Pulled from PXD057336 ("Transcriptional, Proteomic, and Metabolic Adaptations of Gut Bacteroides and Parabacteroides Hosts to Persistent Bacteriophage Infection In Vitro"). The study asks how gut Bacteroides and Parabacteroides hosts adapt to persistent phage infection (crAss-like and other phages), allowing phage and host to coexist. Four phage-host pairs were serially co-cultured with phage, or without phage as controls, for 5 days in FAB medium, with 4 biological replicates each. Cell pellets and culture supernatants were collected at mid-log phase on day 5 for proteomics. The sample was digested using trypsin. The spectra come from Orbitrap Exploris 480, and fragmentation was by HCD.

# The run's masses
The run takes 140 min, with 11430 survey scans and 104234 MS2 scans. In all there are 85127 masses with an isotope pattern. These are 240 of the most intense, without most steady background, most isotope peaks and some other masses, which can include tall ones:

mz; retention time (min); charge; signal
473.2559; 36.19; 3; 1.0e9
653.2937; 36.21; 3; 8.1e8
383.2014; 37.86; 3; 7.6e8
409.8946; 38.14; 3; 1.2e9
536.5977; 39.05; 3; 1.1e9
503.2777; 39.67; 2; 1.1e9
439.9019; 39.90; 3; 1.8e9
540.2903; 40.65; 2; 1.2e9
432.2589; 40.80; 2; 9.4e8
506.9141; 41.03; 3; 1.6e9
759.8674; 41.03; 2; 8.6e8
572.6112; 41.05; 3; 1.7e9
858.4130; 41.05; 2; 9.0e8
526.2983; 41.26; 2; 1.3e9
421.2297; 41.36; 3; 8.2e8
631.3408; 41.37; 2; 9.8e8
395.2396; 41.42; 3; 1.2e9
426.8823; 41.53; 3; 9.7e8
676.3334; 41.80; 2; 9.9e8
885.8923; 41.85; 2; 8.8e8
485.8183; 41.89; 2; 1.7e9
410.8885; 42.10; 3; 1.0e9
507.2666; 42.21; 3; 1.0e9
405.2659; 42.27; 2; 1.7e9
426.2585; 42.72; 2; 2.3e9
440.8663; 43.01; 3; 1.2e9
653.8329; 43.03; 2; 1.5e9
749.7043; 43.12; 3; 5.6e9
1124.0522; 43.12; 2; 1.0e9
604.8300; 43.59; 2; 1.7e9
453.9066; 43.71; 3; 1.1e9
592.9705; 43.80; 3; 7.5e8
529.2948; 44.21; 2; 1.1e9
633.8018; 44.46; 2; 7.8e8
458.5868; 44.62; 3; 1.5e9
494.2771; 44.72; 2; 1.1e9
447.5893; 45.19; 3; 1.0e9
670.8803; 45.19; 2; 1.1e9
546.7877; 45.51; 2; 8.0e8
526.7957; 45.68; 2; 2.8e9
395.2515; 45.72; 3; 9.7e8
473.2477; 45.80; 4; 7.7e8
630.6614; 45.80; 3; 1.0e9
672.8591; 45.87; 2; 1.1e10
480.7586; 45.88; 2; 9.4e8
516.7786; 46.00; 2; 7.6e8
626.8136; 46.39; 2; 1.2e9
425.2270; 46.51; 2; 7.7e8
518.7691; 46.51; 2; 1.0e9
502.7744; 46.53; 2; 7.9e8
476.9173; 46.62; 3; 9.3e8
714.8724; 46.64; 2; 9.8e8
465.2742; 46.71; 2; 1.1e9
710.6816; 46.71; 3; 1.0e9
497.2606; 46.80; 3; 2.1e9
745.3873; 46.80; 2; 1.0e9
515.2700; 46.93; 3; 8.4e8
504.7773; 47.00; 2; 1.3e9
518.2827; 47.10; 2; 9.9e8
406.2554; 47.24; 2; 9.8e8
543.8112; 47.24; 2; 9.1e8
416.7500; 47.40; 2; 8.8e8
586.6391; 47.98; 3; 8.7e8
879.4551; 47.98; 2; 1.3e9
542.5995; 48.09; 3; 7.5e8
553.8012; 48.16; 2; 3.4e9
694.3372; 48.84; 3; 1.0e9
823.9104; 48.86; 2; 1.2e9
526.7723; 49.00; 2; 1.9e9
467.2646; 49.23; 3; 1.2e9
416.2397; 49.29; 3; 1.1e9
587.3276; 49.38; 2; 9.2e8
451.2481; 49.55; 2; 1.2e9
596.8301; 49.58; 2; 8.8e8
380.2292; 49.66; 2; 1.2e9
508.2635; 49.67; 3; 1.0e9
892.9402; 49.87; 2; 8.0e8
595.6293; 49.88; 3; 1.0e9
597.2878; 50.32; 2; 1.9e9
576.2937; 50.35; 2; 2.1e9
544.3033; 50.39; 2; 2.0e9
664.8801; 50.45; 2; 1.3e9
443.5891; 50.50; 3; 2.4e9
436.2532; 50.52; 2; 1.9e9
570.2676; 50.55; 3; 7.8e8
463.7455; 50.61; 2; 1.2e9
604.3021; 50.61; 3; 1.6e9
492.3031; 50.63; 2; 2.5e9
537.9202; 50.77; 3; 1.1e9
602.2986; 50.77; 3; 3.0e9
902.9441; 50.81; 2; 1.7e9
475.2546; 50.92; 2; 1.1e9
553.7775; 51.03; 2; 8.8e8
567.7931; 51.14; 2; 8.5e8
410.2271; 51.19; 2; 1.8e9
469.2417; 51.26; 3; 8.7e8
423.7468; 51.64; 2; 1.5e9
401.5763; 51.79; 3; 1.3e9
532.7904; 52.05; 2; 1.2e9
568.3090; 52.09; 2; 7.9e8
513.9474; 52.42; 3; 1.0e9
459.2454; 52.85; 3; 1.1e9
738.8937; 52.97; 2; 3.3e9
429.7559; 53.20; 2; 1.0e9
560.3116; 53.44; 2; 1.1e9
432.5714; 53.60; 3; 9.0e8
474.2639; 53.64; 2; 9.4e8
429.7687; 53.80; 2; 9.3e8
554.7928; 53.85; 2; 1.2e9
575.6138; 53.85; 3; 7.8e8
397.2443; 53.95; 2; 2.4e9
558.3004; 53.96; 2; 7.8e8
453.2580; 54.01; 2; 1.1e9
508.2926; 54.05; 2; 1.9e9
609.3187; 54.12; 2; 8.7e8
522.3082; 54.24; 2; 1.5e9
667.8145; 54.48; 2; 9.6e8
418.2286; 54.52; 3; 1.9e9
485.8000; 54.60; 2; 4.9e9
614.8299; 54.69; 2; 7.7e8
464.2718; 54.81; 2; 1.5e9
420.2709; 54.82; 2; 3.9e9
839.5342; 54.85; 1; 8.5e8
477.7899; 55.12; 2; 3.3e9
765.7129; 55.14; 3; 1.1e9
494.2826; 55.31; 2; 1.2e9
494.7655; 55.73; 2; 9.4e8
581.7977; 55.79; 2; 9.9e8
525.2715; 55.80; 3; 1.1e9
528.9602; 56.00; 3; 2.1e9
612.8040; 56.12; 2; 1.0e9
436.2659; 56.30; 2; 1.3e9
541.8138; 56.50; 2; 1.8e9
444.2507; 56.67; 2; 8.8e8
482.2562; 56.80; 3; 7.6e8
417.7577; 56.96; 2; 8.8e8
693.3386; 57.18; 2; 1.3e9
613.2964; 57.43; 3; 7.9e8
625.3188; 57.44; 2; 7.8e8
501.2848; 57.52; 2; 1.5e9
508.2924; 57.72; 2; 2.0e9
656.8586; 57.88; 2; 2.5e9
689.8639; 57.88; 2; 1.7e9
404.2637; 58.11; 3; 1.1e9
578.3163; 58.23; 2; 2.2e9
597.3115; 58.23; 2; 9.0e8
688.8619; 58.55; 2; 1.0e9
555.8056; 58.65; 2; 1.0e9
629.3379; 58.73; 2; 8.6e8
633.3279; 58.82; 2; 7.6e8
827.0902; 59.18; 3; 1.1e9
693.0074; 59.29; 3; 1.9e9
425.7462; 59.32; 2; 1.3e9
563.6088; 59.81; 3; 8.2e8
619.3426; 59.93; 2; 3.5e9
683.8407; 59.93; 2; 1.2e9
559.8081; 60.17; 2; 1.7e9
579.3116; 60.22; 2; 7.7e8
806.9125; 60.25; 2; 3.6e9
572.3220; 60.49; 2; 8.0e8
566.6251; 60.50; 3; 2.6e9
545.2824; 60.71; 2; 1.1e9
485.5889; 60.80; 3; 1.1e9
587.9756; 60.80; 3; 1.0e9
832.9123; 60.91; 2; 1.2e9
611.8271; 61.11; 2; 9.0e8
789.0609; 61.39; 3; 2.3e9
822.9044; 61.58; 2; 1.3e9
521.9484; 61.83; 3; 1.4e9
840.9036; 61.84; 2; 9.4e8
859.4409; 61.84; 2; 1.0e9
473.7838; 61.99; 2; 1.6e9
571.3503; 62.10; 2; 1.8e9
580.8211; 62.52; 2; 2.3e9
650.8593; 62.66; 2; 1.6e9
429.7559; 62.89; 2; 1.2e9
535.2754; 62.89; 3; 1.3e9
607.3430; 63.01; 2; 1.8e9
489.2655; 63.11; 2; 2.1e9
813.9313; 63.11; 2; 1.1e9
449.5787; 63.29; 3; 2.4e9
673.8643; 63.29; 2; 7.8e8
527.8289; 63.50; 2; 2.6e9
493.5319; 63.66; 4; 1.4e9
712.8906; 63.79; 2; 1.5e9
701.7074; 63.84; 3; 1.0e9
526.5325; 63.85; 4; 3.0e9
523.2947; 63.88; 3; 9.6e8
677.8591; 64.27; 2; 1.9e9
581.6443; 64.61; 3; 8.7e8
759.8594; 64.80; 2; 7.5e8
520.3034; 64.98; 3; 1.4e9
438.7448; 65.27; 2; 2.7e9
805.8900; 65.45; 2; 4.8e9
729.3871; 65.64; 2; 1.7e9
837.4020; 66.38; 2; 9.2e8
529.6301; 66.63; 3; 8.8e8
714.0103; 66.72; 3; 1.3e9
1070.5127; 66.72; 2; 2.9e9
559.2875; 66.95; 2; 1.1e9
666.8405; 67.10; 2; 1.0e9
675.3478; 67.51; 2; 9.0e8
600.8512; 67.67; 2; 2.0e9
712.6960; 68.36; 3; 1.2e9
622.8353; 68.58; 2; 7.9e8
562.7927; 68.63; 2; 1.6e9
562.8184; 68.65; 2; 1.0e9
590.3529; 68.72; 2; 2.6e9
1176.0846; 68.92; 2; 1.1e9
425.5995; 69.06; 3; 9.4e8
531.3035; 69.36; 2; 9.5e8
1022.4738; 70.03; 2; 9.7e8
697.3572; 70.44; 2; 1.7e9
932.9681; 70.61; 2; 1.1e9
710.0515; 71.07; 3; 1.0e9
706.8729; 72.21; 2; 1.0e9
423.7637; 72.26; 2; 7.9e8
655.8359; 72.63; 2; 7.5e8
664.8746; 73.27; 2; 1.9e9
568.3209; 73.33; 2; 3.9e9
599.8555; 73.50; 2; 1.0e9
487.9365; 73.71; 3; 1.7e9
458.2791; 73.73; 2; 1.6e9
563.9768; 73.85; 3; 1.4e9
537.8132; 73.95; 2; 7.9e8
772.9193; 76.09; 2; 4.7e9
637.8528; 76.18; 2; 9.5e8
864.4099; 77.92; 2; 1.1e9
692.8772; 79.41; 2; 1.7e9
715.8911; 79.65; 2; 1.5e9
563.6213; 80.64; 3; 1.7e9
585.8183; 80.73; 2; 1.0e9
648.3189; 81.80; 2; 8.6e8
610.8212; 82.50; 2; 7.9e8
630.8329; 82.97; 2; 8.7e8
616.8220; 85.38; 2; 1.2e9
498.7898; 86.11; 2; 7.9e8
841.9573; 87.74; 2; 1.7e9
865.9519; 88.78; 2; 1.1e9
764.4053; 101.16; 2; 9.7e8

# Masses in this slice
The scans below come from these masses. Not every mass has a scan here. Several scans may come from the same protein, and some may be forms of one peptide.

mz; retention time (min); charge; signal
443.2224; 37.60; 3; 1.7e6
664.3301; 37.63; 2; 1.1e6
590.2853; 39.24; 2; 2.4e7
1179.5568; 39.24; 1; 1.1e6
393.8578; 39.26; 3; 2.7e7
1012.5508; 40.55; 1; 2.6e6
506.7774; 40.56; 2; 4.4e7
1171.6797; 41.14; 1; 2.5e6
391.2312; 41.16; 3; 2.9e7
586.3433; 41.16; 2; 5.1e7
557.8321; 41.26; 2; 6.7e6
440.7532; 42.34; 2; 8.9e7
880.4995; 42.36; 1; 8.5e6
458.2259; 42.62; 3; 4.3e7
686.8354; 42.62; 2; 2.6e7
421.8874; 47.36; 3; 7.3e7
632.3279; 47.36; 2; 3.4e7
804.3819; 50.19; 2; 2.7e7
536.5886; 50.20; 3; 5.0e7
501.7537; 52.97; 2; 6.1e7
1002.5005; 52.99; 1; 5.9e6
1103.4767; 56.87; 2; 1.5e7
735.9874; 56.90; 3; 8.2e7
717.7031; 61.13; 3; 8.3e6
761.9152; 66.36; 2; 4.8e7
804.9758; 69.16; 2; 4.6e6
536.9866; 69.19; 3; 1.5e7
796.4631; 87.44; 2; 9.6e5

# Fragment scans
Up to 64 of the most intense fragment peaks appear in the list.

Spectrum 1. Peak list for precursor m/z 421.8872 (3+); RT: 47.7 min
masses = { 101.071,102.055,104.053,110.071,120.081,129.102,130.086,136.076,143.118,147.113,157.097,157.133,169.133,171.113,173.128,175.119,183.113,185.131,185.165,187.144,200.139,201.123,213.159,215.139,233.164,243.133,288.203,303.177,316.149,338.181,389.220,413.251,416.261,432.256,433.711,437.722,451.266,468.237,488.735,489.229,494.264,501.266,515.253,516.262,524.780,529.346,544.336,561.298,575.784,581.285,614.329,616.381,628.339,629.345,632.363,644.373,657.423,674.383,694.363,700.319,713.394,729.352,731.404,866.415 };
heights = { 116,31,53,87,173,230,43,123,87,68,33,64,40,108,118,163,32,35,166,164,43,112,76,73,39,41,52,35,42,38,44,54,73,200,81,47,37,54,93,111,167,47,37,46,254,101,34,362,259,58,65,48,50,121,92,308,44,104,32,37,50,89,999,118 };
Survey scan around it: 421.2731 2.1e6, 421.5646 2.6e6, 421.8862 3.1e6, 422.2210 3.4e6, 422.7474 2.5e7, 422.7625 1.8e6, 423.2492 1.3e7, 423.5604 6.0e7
Ions assigned:
m/z 175.119: y1
m/z 338.181: y2
m/z 451.266: y3
m/z 614.329: y4
m/z 729.352: y5
m/z 866.415: y6
m/z 433.711: y6^2
m/z 575.784: y9^2
m/z 171.113: b2
m/z 488.735: y7-18^2
m/z 489.229: y7-17^2
m/z 143.118: a2
m/z 101.071: imm Q
m/z 110.071: imm H
m/z 136.076: imm Y
Ranked matches:
  IGVQHDYIYR | high
Protein: 4-alpha-glucanotransferase (DWZ95_21500, A0A415MX62, Bacteroides intestinalis)

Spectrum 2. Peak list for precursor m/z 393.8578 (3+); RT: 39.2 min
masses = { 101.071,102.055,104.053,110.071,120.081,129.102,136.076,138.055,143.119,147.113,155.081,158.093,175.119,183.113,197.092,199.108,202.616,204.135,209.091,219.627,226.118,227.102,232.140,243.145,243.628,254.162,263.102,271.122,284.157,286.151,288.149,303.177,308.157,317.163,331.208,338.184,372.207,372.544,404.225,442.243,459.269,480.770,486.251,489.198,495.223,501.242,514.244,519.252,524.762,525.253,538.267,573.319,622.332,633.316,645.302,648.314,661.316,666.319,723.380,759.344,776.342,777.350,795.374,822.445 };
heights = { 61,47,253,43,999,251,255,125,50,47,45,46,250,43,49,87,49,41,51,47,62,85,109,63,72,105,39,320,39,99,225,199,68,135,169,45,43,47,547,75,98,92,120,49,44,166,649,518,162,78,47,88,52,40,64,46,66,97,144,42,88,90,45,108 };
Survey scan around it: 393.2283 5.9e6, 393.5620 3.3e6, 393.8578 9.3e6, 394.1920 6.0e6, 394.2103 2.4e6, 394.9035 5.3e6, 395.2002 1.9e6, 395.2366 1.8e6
Ions assigned:
m/z 175.119: y1
m/z 303.177: y2
m/z 404.225: y3
m/z 202.616: y3^2
m/z 519.252: y4
m/z 666.319: y5
m/z 524.762: y8^2
m/z 288.149: b2
m/z 514.244: b4
m/z 661.316: b5
m/z 776.342: b6
m/z 158.093: y1-17
m/z 286.151: y2-17
m/z 501.242: y4-18
m/z 648.314: y5-18
m/z 777.350: y6-18
m/z 271.122: b2-17
m/z 486.251: a4
m/z 633.316: a5
m/z 199.108: int PE-28
m/z 209.091: int PE-18
m/z 227.102: int PE
m/z 254.162: int RP
m/z 263.102: int FD
m/z 489.198: int PEFD
m/z 101.071: imm Q
m/z 102.055: imm E
m/z 104.053: imm M
m/z 120.081: imm F
Ranked matches:
  MRPEFDTQR | high
Protein: 4-alpha-glucanotransferase (DWZ95_21500, A0A415MX62, Bacteroides intestinalis)

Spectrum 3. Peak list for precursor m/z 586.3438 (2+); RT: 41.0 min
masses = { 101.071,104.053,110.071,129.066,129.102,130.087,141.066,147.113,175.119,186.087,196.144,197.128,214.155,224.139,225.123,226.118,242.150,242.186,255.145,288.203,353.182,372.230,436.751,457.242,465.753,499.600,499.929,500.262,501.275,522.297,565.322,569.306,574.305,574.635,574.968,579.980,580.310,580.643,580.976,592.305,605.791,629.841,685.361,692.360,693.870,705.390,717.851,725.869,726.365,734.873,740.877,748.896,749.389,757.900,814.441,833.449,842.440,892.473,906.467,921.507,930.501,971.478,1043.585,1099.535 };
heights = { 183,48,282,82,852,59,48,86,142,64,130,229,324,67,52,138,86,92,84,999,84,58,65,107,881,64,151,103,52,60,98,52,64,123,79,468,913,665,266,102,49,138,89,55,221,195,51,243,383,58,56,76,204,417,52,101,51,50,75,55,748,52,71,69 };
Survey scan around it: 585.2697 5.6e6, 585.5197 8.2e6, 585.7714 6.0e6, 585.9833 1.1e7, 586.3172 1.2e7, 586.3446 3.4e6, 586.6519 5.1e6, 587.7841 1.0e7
Ions assigned:
m/z 175.119: y1
m/z 592.305: y5
m/z 705.390: y6
m/z 833.449: y7
m/z 930.501: y8
m/z 465.753: y8^2
m/z 1043.585: y9
m/z 522.297: y9^2
m/z 242.186: b2
m/z 457.242: y8-17^2
m/z 101.071: imm Q
Ranked matches:
  KLPQLTQSTR | high
Protein: 4-alpha-glucanotransferase (DWZ95_21500, A0A415MX62, Bacteroides intestinalis)

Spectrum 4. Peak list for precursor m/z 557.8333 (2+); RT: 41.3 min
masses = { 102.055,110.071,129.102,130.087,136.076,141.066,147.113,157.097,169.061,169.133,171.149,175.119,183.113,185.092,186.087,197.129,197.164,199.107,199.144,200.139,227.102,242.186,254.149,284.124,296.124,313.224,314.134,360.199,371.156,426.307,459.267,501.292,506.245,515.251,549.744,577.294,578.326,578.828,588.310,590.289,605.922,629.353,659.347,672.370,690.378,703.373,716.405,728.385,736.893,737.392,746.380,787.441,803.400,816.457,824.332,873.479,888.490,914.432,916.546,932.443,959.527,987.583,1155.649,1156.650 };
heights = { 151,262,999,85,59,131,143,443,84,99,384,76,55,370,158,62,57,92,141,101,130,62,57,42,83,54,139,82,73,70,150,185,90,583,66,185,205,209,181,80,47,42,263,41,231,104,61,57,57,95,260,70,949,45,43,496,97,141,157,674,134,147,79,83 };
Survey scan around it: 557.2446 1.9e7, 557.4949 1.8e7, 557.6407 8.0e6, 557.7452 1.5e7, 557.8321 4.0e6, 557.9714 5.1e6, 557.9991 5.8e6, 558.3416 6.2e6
Ions assigned:
m/z 175.119: y1
m/z 590.289: y5
m/z 703.373: y6
m/z 816.457: y7
m/z 873.479: y8
m/z 501.292: y9^2
m/z 242.186: b2
m/z 102.055: imm E
Ranked matches:
  IKGLIEQTGR | fairly high
Protein: 4-alpha-glucanotransferase (DWZ95_21500, A0A415MX62, Bacteroides intestinalis)
Another precursor seems to contribute: VVESTPVATAGVRQEK (3+), giving y1 147.113, b2 199.144, y6 716.405, y7 787.441, y8 888.490, y9 959.527, y11 1155.649

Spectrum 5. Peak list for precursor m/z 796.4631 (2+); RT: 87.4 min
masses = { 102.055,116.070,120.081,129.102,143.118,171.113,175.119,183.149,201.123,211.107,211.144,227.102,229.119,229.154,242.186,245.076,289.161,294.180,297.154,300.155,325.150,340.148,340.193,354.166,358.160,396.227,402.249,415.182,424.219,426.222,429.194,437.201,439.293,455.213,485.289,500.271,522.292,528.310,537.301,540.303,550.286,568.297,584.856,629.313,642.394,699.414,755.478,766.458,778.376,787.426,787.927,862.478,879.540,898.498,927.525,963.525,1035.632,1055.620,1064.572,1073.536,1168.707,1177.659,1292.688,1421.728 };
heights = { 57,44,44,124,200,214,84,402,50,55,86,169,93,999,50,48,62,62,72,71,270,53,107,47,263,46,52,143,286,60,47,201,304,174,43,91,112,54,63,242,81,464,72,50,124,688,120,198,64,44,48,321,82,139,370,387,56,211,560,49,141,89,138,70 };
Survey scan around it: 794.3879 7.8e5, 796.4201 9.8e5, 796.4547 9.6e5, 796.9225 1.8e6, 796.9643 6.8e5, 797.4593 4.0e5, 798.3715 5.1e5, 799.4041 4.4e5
Ions assigned:
m/z 175.119: y1
m/z 642.394: y6
m/z 755.478: y7
m/z 927.525: y9
m/z 1055.620: y10
m/z 528.310: y10^2
m/z 1168.707: y11
m/z 584.856: y11^2
m/z 325.150: b4
m/z 424.219: b5
m/z 537.301: b6
m/z 297.154: a4
m/z 396.227: a5
Ranked matches:
  AN(-nh3)GVVLKGDIPIGISR | very low
Protein: 4-alpha-glucanotransferase (DWZ95_21500, A0A415MX62, Bacteroides intestinalis), if the peptide is right

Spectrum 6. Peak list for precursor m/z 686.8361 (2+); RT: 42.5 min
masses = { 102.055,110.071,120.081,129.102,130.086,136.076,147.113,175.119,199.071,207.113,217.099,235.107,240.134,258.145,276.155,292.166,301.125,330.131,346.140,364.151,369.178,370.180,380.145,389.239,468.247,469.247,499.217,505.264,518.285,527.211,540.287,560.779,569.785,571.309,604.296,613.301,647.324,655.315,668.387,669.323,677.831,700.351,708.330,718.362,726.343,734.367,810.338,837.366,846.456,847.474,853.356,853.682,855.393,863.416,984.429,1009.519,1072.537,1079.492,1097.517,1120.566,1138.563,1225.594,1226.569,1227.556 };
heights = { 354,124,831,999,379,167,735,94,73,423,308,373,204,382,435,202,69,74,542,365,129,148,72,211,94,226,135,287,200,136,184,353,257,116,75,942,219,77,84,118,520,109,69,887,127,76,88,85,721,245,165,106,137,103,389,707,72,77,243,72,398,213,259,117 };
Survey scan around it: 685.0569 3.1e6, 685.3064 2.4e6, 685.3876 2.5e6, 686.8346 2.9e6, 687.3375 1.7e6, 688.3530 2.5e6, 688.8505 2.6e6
Ions assigned:
m/z 147.113: y1
m/z 276.155: y2
m/z 389.239: y3
m/z 518.285: y4
m/z 647.324: y5
m/z 718.362: y6
m/z 846.456: y7
m/z 1009.519: y8
m/z 505.264: y8^2
m/z 1138.563: y9
m/z 569.785: y9^2
m/z 1225.594: y10
m/z 613.301: y10^2
m/z 235.107: b2
m/z 364.151: b3
m/z 527.211: b4
m/z 655.315: b5
m/z 726.343: b6
m/z 855.393: b7
m/z 984.429: b8
m/z 1097.517: b9
m/z 129.102: y1-18
m/z 130.086: y1-17
m/z 258.145: y2-18
m/z 700.351: y6-18
m/z 560.779: y9-18^2
m/z 604.296: y10-18^2
m/z 217.099: b2-18
m/z 346.140: b3-18
m/z 708.330: b6-18
m/z 207.113: a2
m/z 499.217: a4
m/z 677.831: p-18^2
m/z 292.166: int YK
m/z 330.131: int AEE
m/z 380.145: int SEY
m/z 102.055: imm E
m/z 120.081: imm F
m/z 136.076: imm Y
Ranked matches:
  FSEYKAEEIEK | high
Protein: 4-alpha-glucanotransferase (DWZ95_21500, A0A415MX62, Bacteroides intestinalis)

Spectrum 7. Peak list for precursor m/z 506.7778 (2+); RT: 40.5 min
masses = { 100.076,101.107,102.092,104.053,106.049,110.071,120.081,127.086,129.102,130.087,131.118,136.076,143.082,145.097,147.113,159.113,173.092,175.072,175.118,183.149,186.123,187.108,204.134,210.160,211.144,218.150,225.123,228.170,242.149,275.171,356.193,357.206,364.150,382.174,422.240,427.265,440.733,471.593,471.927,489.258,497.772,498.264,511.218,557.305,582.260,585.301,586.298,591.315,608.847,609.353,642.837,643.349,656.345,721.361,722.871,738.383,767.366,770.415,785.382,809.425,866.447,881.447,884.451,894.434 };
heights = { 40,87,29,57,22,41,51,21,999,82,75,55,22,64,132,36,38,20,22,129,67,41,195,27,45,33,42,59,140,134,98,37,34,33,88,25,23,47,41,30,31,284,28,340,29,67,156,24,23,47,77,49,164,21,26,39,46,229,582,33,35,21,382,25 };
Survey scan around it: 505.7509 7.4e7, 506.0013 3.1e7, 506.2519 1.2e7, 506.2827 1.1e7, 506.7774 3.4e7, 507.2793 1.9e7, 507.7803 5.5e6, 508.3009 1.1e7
Ions assigned:
m/z 147.113: y1
m/z 204.134: y2
m/z 275.171: y3
m/z 422.240: y4
m/z 585.301: y5
m/z 656.345: y6
m/z 785.382: y7
m/z 884.451: y8
m/z 228.170: b2
m/z 591.315: b5
m/z 738.383: b6
m/z 809.425: b7
m/z 866.447: b8
m/z 129.102: y1-18
m/z 130.087: y1-17
m/z 186.123: y2-18
m/z 187.108: y2-17
m/z 767.366: y7-18
m/z 210.160: b2-18
m/z 211.144: b2-17
m/z 721.361: b6-17
m/z 101.107: a1
m/z 497.772: p-18^2
m/z 498.264: p-17^2
m/z 364.150: int EAY
m/z 382.174: int AYF
m/z 511.218: int EAYF
m/z 120.081: imm F
m/z 136.076: imm Y
Ranked matches:
  KVEAYFAGK | high
Protein: 4-alpha-glucanotransferase (DWZ95_21500, A0A415MX62, Bacteroides intestinalis)

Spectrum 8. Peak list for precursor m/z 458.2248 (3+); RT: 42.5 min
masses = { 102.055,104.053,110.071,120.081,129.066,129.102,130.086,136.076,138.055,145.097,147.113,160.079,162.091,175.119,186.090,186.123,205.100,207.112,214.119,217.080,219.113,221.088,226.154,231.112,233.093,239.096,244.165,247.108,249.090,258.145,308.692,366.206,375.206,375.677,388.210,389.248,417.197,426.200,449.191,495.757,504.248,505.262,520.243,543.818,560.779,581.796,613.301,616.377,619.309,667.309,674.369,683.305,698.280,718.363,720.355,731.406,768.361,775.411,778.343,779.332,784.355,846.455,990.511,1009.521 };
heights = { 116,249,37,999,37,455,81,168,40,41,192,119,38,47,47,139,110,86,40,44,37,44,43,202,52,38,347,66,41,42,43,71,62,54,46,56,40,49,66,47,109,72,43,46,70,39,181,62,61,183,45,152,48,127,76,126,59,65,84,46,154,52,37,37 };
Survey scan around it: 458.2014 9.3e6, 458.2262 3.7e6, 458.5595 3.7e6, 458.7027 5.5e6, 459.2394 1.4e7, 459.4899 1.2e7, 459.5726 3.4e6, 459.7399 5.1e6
The same neutral mass as scan 6, at another charge and at about the same time. Recurring here: that scan's y1, y6, y7, y8, y8^2 and y10^2.
Ions assigned:
m/z 147.113: y1
m/z 718.363: y6
m/z 846.455: y7
m/z 1009.521: y8
m/z 505.262: y8^2
m/z 613.301: y10^2
m/z 129.102: y1-18
m/z 130.086: y1-17
m/z 258.145: y2-18
m/z 560.779: y9-18^2
m/z 207.112: a2
m/z 102.055: imm E
m/z 120.081: imm F
m/z 136.076: imm Y
Ranked matches:
  FSEYKAEEIEK | high
Protein: 4-alpha-glucanotransferase (DWZ95_21500, A0A415MX62, Bacteroides intestinalis)
Another precursor seems to contribute: M(ox)TYEMPK (2+), giving y2 244.165, b2 249.090, y3 375.206, y4 504.248, y5 667.309, y6 768.361

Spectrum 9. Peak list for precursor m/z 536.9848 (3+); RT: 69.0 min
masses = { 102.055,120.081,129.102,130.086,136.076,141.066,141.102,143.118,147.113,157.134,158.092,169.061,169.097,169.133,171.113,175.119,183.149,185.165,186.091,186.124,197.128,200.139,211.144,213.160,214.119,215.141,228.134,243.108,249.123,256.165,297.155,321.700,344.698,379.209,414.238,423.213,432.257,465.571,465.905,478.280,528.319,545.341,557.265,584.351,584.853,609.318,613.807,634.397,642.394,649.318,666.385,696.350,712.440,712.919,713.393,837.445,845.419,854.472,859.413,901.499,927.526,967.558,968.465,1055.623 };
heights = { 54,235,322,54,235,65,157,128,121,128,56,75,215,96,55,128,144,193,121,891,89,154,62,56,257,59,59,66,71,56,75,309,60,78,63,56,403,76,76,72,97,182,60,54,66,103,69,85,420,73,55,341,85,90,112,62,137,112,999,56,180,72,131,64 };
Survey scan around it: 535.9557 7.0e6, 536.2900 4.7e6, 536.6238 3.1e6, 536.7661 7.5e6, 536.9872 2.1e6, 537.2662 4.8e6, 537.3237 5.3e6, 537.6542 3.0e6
Ions assigned:
m/z 175.119: y1
m/z 432.257: y4
m/z 545.341: y5
m/z 642.394: y6
m/z 321.700: y6^2
m/z 927.526: y9
m/z 1055.623: y10
m/z 528.319: y10^2
m/z 584.853: y11^2
m/z 634.397: y12^2
m/z 712.440: y14^2
m/z 243.108: b3
m/z 854.472: b9
m/z 967.558: b10
m/z 169.061: b2-17
m/z 837.445: b9-17
m/z 158.092: a2
m/z 256.165: int GVV
m/z 414.238: int LKGD
Ranked matches:
  ANGVVLKGDIPIGISR | high
Protein: 4-alpha-glucanotransferase (DWZ95_21500, A0A415MX62, Bacteroides intestinalis)
Another precursor seems to contribute: NVYSMVGFR (2+), giving b2 214.119, y3 379.209, y4 478.280, y5 609.318, y6 696.350, y7 859.413

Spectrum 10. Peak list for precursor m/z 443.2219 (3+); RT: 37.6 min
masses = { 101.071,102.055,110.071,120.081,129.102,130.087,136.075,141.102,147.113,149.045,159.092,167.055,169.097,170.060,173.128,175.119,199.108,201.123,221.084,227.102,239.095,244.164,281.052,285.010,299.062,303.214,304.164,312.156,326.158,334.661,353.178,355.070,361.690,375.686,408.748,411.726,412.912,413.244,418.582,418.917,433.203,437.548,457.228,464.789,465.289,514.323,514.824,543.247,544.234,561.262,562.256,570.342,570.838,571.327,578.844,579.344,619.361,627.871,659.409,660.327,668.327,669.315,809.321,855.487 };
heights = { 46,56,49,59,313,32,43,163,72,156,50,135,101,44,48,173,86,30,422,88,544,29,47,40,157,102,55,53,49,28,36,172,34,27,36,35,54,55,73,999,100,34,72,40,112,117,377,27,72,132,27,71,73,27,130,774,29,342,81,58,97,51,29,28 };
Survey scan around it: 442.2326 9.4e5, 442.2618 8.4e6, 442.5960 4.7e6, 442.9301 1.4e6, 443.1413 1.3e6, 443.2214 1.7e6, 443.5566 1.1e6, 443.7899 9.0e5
Ions assigned:
m/z 175.119: y1
m/z 304.164: y2
m/z 433.203: y3
m/z 561.262: y4
m/z 660.327: y5
m/z 457.228: b3
m/z 668.327: b5
m/z 334.661: b5^2
m/z 543.247: y4-18
m/z 544.234: y4-17
m/z 326.158: b2-17
m/z 375.686: b6-17^2
m/z 437.548: p-17^3
m/z 101.071: imm Q
m/z 102.055: imm E
m/z 159.092: imm W
Ranked matches:
  WRNPNVQEER | fairly high
Protein: 4-alpha-glucanotransferase (DWZ95_21500, A0A415MX62, Bacteroides intestinalis)

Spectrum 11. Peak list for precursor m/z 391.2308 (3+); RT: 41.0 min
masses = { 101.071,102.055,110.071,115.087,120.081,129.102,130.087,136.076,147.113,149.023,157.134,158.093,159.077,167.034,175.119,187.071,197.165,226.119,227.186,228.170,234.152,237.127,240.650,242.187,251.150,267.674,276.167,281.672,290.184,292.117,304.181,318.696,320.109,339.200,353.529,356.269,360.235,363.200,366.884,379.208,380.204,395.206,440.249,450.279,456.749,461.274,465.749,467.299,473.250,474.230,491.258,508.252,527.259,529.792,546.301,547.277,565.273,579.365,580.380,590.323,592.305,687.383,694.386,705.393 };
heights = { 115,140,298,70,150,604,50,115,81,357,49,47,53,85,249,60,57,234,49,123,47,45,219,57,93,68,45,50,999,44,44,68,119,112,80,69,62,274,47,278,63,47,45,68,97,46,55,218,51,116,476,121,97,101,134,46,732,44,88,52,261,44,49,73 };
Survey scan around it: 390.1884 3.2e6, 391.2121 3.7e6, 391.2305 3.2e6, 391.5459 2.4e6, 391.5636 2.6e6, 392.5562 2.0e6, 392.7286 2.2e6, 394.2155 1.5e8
Same neutral mass as scan 3, in a different charge state and at about the same time. The peaks in common include that scan's b2, y1, y5, y6 and y8^2.
Ions assigned:
m/z 175.119: y1
m/z 276.167: y2
m/z 363.200: y3
m/z 491.258: y4
m/z 592.305: y5
m/z 705.393: y6
m/z 465.749: y8^2
m/z 242.187: b2
m/z 467.299: b4
m/z 234.152: b4^2
m/z 580.380: b5
m/z 158.093: y1-17
m/z 473.250: y4-18
m/z 474.230: y4-17
m/z 237.127: y4-18^2
m/z 687.383: y6-18
m/z 456.749: y8-18^2
m/z 440.249: b8-17^2
m/z 339.200: int LPQ
m/z 101.071: imm Q
Ranked matches:
  KLPQLTQSTR | high
Protein: 4-alpha-glucanotransferase (DWZ95_21500, A0A415MX62, Bacteroides intestinalis)

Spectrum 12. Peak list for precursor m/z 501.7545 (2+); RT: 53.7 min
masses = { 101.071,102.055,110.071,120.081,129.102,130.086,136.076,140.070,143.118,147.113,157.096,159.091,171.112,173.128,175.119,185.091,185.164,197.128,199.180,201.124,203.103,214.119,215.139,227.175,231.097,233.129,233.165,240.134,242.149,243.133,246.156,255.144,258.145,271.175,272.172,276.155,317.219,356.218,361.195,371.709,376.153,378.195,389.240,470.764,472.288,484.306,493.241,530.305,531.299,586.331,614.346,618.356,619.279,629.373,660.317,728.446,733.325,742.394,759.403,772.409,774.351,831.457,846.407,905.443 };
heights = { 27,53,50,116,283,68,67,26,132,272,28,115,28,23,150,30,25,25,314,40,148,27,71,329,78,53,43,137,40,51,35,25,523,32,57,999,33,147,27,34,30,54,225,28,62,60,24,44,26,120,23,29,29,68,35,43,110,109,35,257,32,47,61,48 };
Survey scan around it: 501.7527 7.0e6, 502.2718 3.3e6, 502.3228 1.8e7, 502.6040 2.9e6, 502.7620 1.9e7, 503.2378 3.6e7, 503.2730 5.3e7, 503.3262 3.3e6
Ions assigned:
m/z 175.119: y1
m/z 272.172: y2
m/z 472.288: y4
m/z 586.331: y5
m/z 772.409: y6
m/z 231.097: b2
m/z 255.144: y2-17
m/z 378.195: y6-17^2
m/z 203.103: a2
m/z 493.241: p-17^2
m/z 102.055: imm E
m/z 159.091: imm W
Ranked matches:
  TEWNSLPR | high
Protein: 4-alpha-glucanotransferase (DWZ95_21500, A0A415MX62, Bacteroides intestinalis)

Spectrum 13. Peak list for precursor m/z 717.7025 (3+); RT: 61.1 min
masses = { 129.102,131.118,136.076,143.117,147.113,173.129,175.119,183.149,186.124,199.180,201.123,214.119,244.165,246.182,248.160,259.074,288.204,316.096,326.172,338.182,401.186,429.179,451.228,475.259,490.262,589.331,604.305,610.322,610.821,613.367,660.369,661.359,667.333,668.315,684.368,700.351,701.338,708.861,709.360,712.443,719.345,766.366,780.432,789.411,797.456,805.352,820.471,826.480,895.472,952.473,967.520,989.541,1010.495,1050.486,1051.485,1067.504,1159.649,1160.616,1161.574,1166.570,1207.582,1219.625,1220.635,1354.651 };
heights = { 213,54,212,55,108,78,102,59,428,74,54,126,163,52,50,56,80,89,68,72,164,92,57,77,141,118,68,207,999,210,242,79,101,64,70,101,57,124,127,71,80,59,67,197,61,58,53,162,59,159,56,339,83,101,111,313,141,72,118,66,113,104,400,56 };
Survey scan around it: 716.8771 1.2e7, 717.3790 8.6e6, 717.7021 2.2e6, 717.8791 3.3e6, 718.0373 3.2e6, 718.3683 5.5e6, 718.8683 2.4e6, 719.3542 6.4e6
Ions assigned:
m/z 147.113: y1
m/z 248.160: y2
m/z 490.262: y4
m/z 589.331: y5
m/z 660.369: y6
m/z 789.411: y7
m/z 952.473: y8
m/z 1067.504: y9
m/z 1166.570: y10
m/z 1354.651: y12
m/z 684.368: b6
m/z 797.456: b7
m/z 129.102: y1-18
m/z 780.432: b7-17
m/z 967.520: b9-18
m/z 136.076: imm Y
Ranked matches:
  QKELNALSTVDYEAVNQTK | high
Protein: 4-alpha-glucanotransferase (DWZ95_21500, A0A415MX62, Bacteroides intestinalis)

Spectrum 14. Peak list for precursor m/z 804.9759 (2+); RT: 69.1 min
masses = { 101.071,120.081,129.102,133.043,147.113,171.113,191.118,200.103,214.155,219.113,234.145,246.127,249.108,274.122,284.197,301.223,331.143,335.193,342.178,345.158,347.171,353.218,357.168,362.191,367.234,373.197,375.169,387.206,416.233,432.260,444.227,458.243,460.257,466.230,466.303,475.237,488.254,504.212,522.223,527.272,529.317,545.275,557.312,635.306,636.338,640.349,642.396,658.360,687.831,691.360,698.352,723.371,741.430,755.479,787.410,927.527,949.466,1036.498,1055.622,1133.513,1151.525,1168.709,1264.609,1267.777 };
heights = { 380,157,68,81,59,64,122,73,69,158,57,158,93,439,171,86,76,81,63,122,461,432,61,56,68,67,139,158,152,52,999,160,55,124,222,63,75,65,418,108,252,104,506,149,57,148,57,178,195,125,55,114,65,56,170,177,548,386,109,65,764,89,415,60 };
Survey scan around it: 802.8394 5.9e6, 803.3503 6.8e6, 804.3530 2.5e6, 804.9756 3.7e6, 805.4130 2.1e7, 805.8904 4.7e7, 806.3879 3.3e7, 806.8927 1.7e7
Same neutral mass as scan 9, at another charge and at about the same time. Recurring here: that scan's y4, y6, y9 and y10.
Ions assigned:
m/z 432.260: y4
m/z 642.396: y6
m/z 755.479: y7
m/z 927.527: y9
m/z 1055.622: y10
m/z 1168.709: y11
m/z 1267.777: y12
m/z 342.178: b4
Ranked matches:
  ANGVVLKGDIPIGISR | fairly high
Protein: 4-alpha-glucanotransferase (DWZ95_21500, A0A415MX62, Bacteroides intestinalis)

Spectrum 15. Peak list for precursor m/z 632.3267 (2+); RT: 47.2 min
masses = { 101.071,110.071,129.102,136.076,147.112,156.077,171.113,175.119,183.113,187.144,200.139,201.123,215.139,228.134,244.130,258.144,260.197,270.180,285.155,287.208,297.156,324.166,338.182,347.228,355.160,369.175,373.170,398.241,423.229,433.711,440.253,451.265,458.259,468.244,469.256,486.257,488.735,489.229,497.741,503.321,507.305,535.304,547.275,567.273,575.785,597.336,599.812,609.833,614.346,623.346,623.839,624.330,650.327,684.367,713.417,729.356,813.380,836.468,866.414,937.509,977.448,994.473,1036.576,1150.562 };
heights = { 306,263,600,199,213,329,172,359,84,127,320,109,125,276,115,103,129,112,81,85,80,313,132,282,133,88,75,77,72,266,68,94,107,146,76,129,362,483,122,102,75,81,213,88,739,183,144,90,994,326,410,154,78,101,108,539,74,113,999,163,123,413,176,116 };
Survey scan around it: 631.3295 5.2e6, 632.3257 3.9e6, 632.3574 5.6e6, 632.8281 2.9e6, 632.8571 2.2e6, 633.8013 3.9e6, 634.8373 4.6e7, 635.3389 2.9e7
The same neutral mass as scan 1, in a different charge state and at about the same time. Recurring here: scan 1's b2, y1, y2, y3, y5, y6, y6^2 and y9^2.
Ions assigned:
m/z 175.119: y1
m/z 338.182: y2
m/z 451.265: y3
m/z 729.356: y5
m/z 866.414: y6
m/z 433.711: y6^2
m/z 994.473: y7
m/z 497.741: y7^2
m/z 547.275: y8^2
m/z 1150.562: y9
m/z 575.785: y9^2
m/z 171.113: b2
m/z 270.180: b3
m/z 398.241: b4
m/z 535.304: b5
m/z 650.327: b6
m/z 813.380: b7
m/z 977.448: y7-17
m/z 488.735: y7-18^2
m/z 489.229: y7-17^2
m/z 567.273: y9-17^2
m/z 507.305: a5
m/z 200.139: int VQ-28
m/z 228.134: int VQ
m/z 285.155: int GVQ
m/z 101.071: imm Q
m/z 110.071: imm H
m/z 136.076: imm Y
Ranked matches:
  IGVQHDYIYR | high
Protein: 4-alpha-glucanotransferase (DWZ95_21500, A0A415MX62, Bacteroides intestinalis)

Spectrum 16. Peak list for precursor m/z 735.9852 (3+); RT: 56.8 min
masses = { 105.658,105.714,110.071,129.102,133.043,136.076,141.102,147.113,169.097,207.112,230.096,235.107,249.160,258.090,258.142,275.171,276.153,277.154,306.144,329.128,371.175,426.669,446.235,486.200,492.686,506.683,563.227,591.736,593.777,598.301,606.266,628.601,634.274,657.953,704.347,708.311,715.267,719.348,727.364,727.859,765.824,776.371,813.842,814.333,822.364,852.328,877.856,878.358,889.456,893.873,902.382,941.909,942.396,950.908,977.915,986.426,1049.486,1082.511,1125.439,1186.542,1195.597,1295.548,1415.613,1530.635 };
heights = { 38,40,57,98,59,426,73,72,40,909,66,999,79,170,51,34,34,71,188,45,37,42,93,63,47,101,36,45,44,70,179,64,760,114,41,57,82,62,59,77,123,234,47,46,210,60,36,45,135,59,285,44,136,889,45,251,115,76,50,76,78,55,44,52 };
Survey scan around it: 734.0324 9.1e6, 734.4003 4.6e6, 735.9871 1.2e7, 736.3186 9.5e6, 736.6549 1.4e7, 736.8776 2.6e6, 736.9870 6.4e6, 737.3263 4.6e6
Ions assigned:
m/z 147.113: y1
m/z 275.171: y2
m/z 446.235: y4
m/z 606.266: y5
m/z 719.348: y6
m/z 776.371: y7
m/z 889.456: y8
m/z 1049.486: y9
m/z 1186.542: y10
m/z 593.777: y10^2
m/z 1415.613: y12
m/z 708.311: y12^2
m/z 1530.635: y13
m/z 765.824: y13^2
m/z 822.364: y14^2
m/z 902.382: y15^2
m/z 950.908: y16^2
m/z 634.274: y16^3
m/z 986.426: y17^2
m/z 657.953: y17^3
m/z 235.107: b2
m/z 306.144: b3
m/z 563.227: b5
m/z 129.102: y1-18
m/z 258.142: y2-17
m/z 893.873: y15-17^2
m/z 941.909: y16-18^2
m/z 942.396: y16-17^2
m/z 977.915: y17-17^2
m/z 207.112: a2
m/z 141.102: int AP-28
m/z 169.097: int AP
m/z 230.096: int PC(cam)-28
m/z 258.090: int PC(cam)
m/z 329.128: int APC(cam)
m/z 371.175: int PC(cam)I
m/z 486.200: int PC(cam)ID
m/z 715.267: int PC(cam)IDND
m/z 110.071: imm H
m/z 133.043: imm C(cam)
m/z 136.076: imm Y
Ranked matches:
  AYAPC(cam)IDNDHC(cam)LGIC(cam)GNQK | high
Protein: 4-alpha-glucanotransferase (DWZ95_21500, A0A415MX62, Bacteroides intestinalis)

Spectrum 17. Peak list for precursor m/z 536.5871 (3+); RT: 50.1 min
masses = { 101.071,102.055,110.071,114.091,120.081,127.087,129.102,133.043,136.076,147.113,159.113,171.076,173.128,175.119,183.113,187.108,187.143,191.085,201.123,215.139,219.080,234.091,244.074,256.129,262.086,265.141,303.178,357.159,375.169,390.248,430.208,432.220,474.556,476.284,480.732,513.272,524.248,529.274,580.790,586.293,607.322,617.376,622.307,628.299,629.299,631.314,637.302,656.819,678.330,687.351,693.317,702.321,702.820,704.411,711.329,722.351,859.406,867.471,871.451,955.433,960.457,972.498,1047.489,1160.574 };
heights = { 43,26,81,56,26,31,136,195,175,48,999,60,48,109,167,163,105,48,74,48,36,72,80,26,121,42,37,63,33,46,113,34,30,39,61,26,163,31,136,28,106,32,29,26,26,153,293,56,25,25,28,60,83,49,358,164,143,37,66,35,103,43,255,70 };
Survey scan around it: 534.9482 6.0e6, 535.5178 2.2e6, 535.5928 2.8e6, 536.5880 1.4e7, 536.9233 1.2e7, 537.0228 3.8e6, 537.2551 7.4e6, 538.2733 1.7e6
Ions assigned:
m/z 175.119: y1
m/z 476.284: y4
m/z 607.322: y5
m/z 722.351: y6
m/z 859.406: y7
m/z 430.208: y7^2
m/z 960.457: y8
m/z 480.732: y8^2
m/z 1047.489: y9
m/z 524.248: y9^2
m/z 1160.574: y10
m/z 580.790: y10^2
m/z 631.314: y11^2
m/z 711.329: y12^2
m/z 474.556: y12^3
m/z 187.108: b2
m/z 622.307: y11-18^2
m/z 702.321: y12-18^2
m/z 702.820: y12-17^2
m/z 159.113: a2
m/z 173.128: int IS-28
m/z 183.113: int IS-18
m/z 187.143: int TI-28
m/z 191.085: int MS-28
m/z 201.123: int IS
m/z 215.139: int TI
m/z 219.080: int MS
m/z 234.091: int C(cam)T-28
m/z 244.074: int C(cam)T-18
m/z 262.086: int C(cam)T
m/z 357.159: int C(cam)TI-18
m/z 375.169: int C(cam)TI
m/z 110.071: imm H
m/z 133.043: imm C(cam)
Ranked matches:
  SVC(cam)TISTHDMSTLR | high
Protein: 4-alpha-glucanotransferase (DWZ95_21500, A0A415MX62, Bacteroides intestinalis)

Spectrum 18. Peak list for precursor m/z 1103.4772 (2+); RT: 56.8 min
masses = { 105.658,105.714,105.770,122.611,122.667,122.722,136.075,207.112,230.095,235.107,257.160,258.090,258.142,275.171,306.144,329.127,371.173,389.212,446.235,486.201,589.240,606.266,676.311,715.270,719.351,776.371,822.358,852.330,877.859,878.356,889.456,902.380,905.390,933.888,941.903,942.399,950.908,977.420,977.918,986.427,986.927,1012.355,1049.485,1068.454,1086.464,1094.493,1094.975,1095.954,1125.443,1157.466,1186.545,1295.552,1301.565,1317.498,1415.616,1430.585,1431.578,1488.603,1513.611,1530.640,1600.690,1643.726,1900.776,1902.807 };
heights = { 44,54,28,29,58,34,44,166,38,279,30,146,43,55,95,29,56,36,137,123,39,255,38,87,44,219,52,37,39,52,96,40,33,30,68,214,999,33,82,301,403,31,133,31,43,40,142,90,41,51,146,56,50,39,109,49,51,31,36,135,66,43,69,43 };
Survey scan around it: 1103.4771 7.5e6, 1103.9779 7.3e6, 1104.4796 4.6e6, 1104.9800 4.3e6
The same neutral mass as scan 16, in a different charge state and at about the same time. Shared peaks include scan 16's y9, y10, y12, y13, y14^2, y15^2, y16^2 and y17^2.
Ions assigned:
m/z 275.171: y2
m/z 389.212: y3
m/z 446.235: y4
m/z 606.266: y5
m/z 719.351: y6
m/z 776.371: y7
m/z 889.456: y8
m/z 1049.485: y9
m/z 1186.545: y10
m/z 1301.565: y11
m/z 1415.616: y12
m/z 1530.640: y13
m/z 1643.726: y14
m/z 822.358: y14^2
m/z 902.380: y15^2
m/z 950.908: y16^2
m/z 986.427: y17^2
m/z 235.107: b2
m/z 306.144: b3
m/z 676.311: b6
m/z 1157.466: b10
m/z 1317.498: b11
m/z 1430.585: b12
m/z 1600.690: b14
m/z 257.160: y2-18
m/z 258.142: y2-17
m/z 589.240: y5-17
m/z 1513.611: y13-17
m/z 941.903: y16-18^2
m/z 942.399: y16-17^2
m/z 977.420: y17-18^2
m/z 977.918: y17-17^2
m/z 207.112: a2
m/z 230.095: int PC(cam)-28
m/z 258.090: int PC(cam)
m/z 329.127: int APC(cam)
m/z 371.173: int PC(cam)I
m/z 486.201: int PC(cam)ID
m/z 715.270: int PC(cam)IDND
m/z 136.075: imm Y
m/z 986.927: y17^2 isotope
m/z 1431.578: b12 isotope
Ranked matches:
  AYAPC(cam)IDNDHC(cam)LGIC(cam)GNQK | high
Protein: 4-alpha-glucanotransferase (DWZ95_21500, A0A415MX62, Bacteroides intestinalis)

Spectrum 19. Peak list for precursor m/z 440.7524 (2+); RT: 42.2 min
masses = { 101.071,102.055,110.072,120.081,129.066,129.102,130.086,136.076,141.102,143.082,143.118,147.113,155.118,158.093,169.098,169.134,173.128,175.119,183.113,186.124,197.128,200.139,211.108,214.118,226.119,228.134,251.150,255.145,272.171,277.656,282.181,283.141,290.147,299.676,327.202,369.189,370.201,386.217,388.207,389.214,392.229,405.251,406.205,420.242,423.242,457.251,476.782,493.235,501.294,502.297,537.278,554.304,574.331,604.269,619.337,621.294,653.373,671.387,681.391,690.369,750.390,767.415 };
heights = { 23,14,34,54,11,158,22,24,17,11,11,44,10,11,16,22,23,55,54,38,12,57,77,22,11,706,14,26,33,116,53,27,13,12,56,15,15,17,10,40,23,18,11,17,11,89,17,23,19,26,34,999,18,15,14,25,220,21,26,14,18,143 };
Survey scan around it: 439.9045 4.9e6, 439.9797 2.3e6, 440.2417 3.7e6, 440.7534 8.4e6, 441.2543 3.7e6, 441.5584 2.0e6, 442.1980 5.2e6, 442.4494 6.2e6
Ions assigned:
m/z 175.119: y1
m/z 272.171: y2
m/z 386.217: y3
m/z 457.251: y4
m/z 554.304: y5
m/z 277.656: y5^2
m/z 653.373: y6
m/z 767.415: y7
m/z 228.134: b2
m/z 327.202: b3
m/z 158.093: y1-17
m/z 255.145: y2-17
m/z 369.189: y3-17
m/z 537.278: y5-17
m/z 750.390: y7-17
m/z 211.108: b2-17
m/z 200.139: a2
m/z 141.102: int PA-28
m/z 169.098: int PA
m/z 169.134: int VP-28
m/z 186.124: int NV-28
m/z 197.128: int VP
m/z 214.118: int NV
m/z 283.141: int PAN
Ranked matches:
  INVPANPR | high
Protein: 4-alpha-glucanotransferase (DWZ95_21500, A0A415MX62, Bacteroides intestinalis)
Another precursor seems to contribute: HIHLPVQSGSSR (3+), giving b2 251.150, b3 388.207, y4 406.205, y5 493.235, b4 501.294, y6 621.294

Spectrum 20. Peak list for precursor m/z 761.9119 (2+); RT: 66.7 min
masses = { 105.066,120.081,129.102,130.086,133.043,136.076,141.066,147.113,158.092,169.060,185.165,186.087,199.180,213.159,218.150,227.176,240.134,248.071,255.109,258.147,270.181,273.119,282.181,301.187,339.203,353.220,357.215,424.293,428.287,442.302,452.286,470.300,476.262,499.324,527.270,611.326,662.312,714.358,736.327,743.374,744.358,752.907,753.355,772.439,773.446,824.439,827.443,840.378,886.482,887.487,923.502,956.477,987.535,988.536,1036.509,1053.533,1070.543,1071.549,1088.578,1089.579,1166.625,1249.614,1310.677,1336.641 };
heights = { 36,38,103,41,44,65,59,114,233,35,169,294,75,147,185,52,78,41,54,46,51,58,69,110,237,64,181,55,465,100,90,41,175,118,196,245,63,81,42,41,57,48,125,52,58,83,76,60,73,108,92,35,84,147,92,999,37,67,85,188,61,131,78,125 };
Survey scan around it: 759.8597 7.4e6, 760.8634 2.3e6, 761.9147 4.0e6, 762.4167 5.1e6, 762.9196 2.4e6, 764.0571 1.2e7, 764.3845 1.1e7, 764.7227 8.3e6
Ions assigned:
m/z 147.113: y1
m/z 301.187: y3
m/z 714.358: y7
m/z 827.443: y8
m/z 956.477: y9
m/z 1053.533: y10
m/z 527.270: y10^2
m/z 1166.625: y11
m/z 1310.677: y13
m/z 213.159: b2
m/z 270.181: b3
m/z 357.215: b4
m/z 470.300: b5
m/z 129.102: y1-18
m/z 130.086: y1-17
m/z 1036.509: y10-17
m/z 339.203: b4-18
m/z 452.286: b5-18
m/z 185.165: a2
m/z 442.302: a5
m/z 752.907: p-18^2
m/z 240.134: int LGS-18
m/z 258.147: int LGS
Ranked matches:
  VLGSIPELGNNQPGK | high
Protein: 4-alpha-glucanotransferase (DWZ95_21500, A0A415MX62, Bacteroides intestinalis)

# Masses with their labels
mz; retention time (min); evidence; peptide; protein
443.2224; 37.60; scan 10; WRNPNVQEER; 4-alpha-glucanotransferase (A0A415MX62)
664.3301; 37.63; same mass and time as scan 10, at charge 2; WRNPNVQEER; 4-alpha-glucanotransferase (A0A415MX62)
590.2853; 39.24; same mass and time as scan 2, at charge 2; MRPEFDTQR; 4-alpha-glucanotransferase (A0A415MX62)
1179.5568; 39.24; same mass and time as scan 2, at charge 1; MRPEFDTQR; 4-alpha-glucanotransferase (A0A415MX62)
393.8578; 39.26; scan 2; MRPEFDTQR; 4-alpha-glucanotransferase (A0A415MX62)
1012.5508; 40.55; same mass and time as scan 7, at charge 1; KVEAYFAGK; 4-alpha-glucanotransferase (A0A415MX62)
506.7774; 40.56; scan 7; KVEAYFAGK; 4-alpha-glucanotransferase (A0A415MX62)
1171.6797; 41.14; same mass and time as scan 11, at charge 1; KLPQLTQSTR; 4-alpha-glucanotransferase (A0A415MX62)
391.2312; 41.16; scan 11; KLPQLTQSTR; 4-alpha-glucanotransferase (A0A415MX62)
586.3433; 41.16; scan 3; KLPQLTQSTR; 4-alpha-glucanotransferase (A0A415MX62)
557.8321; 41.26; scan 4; IKGLIEQTGR; 4-alpha-glucanotransferase (A0A415MX62)
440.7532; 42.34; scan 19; INVPANPR; 4-alpha-glucanotransferase (A0A415MX62)
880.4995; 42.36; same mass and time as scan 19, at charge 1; INVPANPR; 4-alpha-glucanotransferase (A0A415MX62)
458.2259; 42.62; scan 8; FSEYKAEEIEK; 4-alpha-glucanotransferase (A0A415MX62)
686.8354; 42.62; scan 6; FSEYKAEEIEK; 4-alpha-glucanotransferase (A0A415MX62)
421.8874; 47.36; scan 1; IGVQHDYIYR; 4-alpha-glucanotransferase (A0A415MX62)
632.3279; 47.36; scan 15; IGVQHDYIYR; 4-alpha-glucanotransferase (A0A415MX62)
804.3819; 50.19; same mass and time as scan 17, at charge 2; SVC(cam)TISTHDMSTLR; 4-alpha-glucanotransferase (A0A415MX62)
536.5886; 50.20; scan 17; SVC(cam)TISTHDMSTLR; 4-alpha-glucanotransferase (A0A415MX62)
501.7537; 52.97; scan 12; TEWNSLPR; 4-alpha-glucanotransferase (A0A415MX62)
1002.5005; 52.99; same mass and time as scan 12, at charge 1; TEWNSLPR; 4-alpha-glucanotransferase (A0A415MX62)
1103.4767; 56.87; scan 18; AYAPC(cam)IDNDHC(cam)LGIC(cam)GNQK; 4-alpha-glucanotransferase (A0A415MX62)
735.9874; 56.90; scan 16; AYAPC(cam)IDNDHC(cam)LGIC(cam)GNQK; 4-alpha-glucanotransferase (A0A415MX62)
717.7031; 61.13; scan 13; QKELNALSTVDYEAVNQTK; 4-alpha-glucanotransferase (A0A415MX62)
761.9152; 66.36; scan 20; VLGSIPELGNNQPGK; 4-alpha-glucanotransferase (A0A415MX62)
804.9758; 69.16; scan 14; ANGVVLKGDIPIGISR; 4-alpha-glucanotransferase (A0A415MX62)
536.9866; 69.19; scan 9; ANGVVLKGDIPIGISR; 4-alpha-glucanotransferase (A0A415MX62)
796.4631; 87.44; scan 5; AN(-nh3)GVVLKGDIPIGISR (only a guess); 4-alpha-glucanotransferase (A0A415MX62), if the peptide is right

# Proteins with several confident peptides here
- Scans 1, 2, 3, 4, 6, 7, 8, 9, 10, 11, 12, 13, 14, 15, 16, 17, 18, 19 and 20: 14 peptides of 4-alpha-glucanotransferase (DWZ95_21500, A0A415MX62, Bacteroides intestinalis). These scans cover residues 19-33, 74-81, 138-156, 335-353, 409-419, 454-469, 619-636, 671-680, 713-722, 772-785, 847-864 and 888-897 of its 899 residues. Scan 5 may belong here too.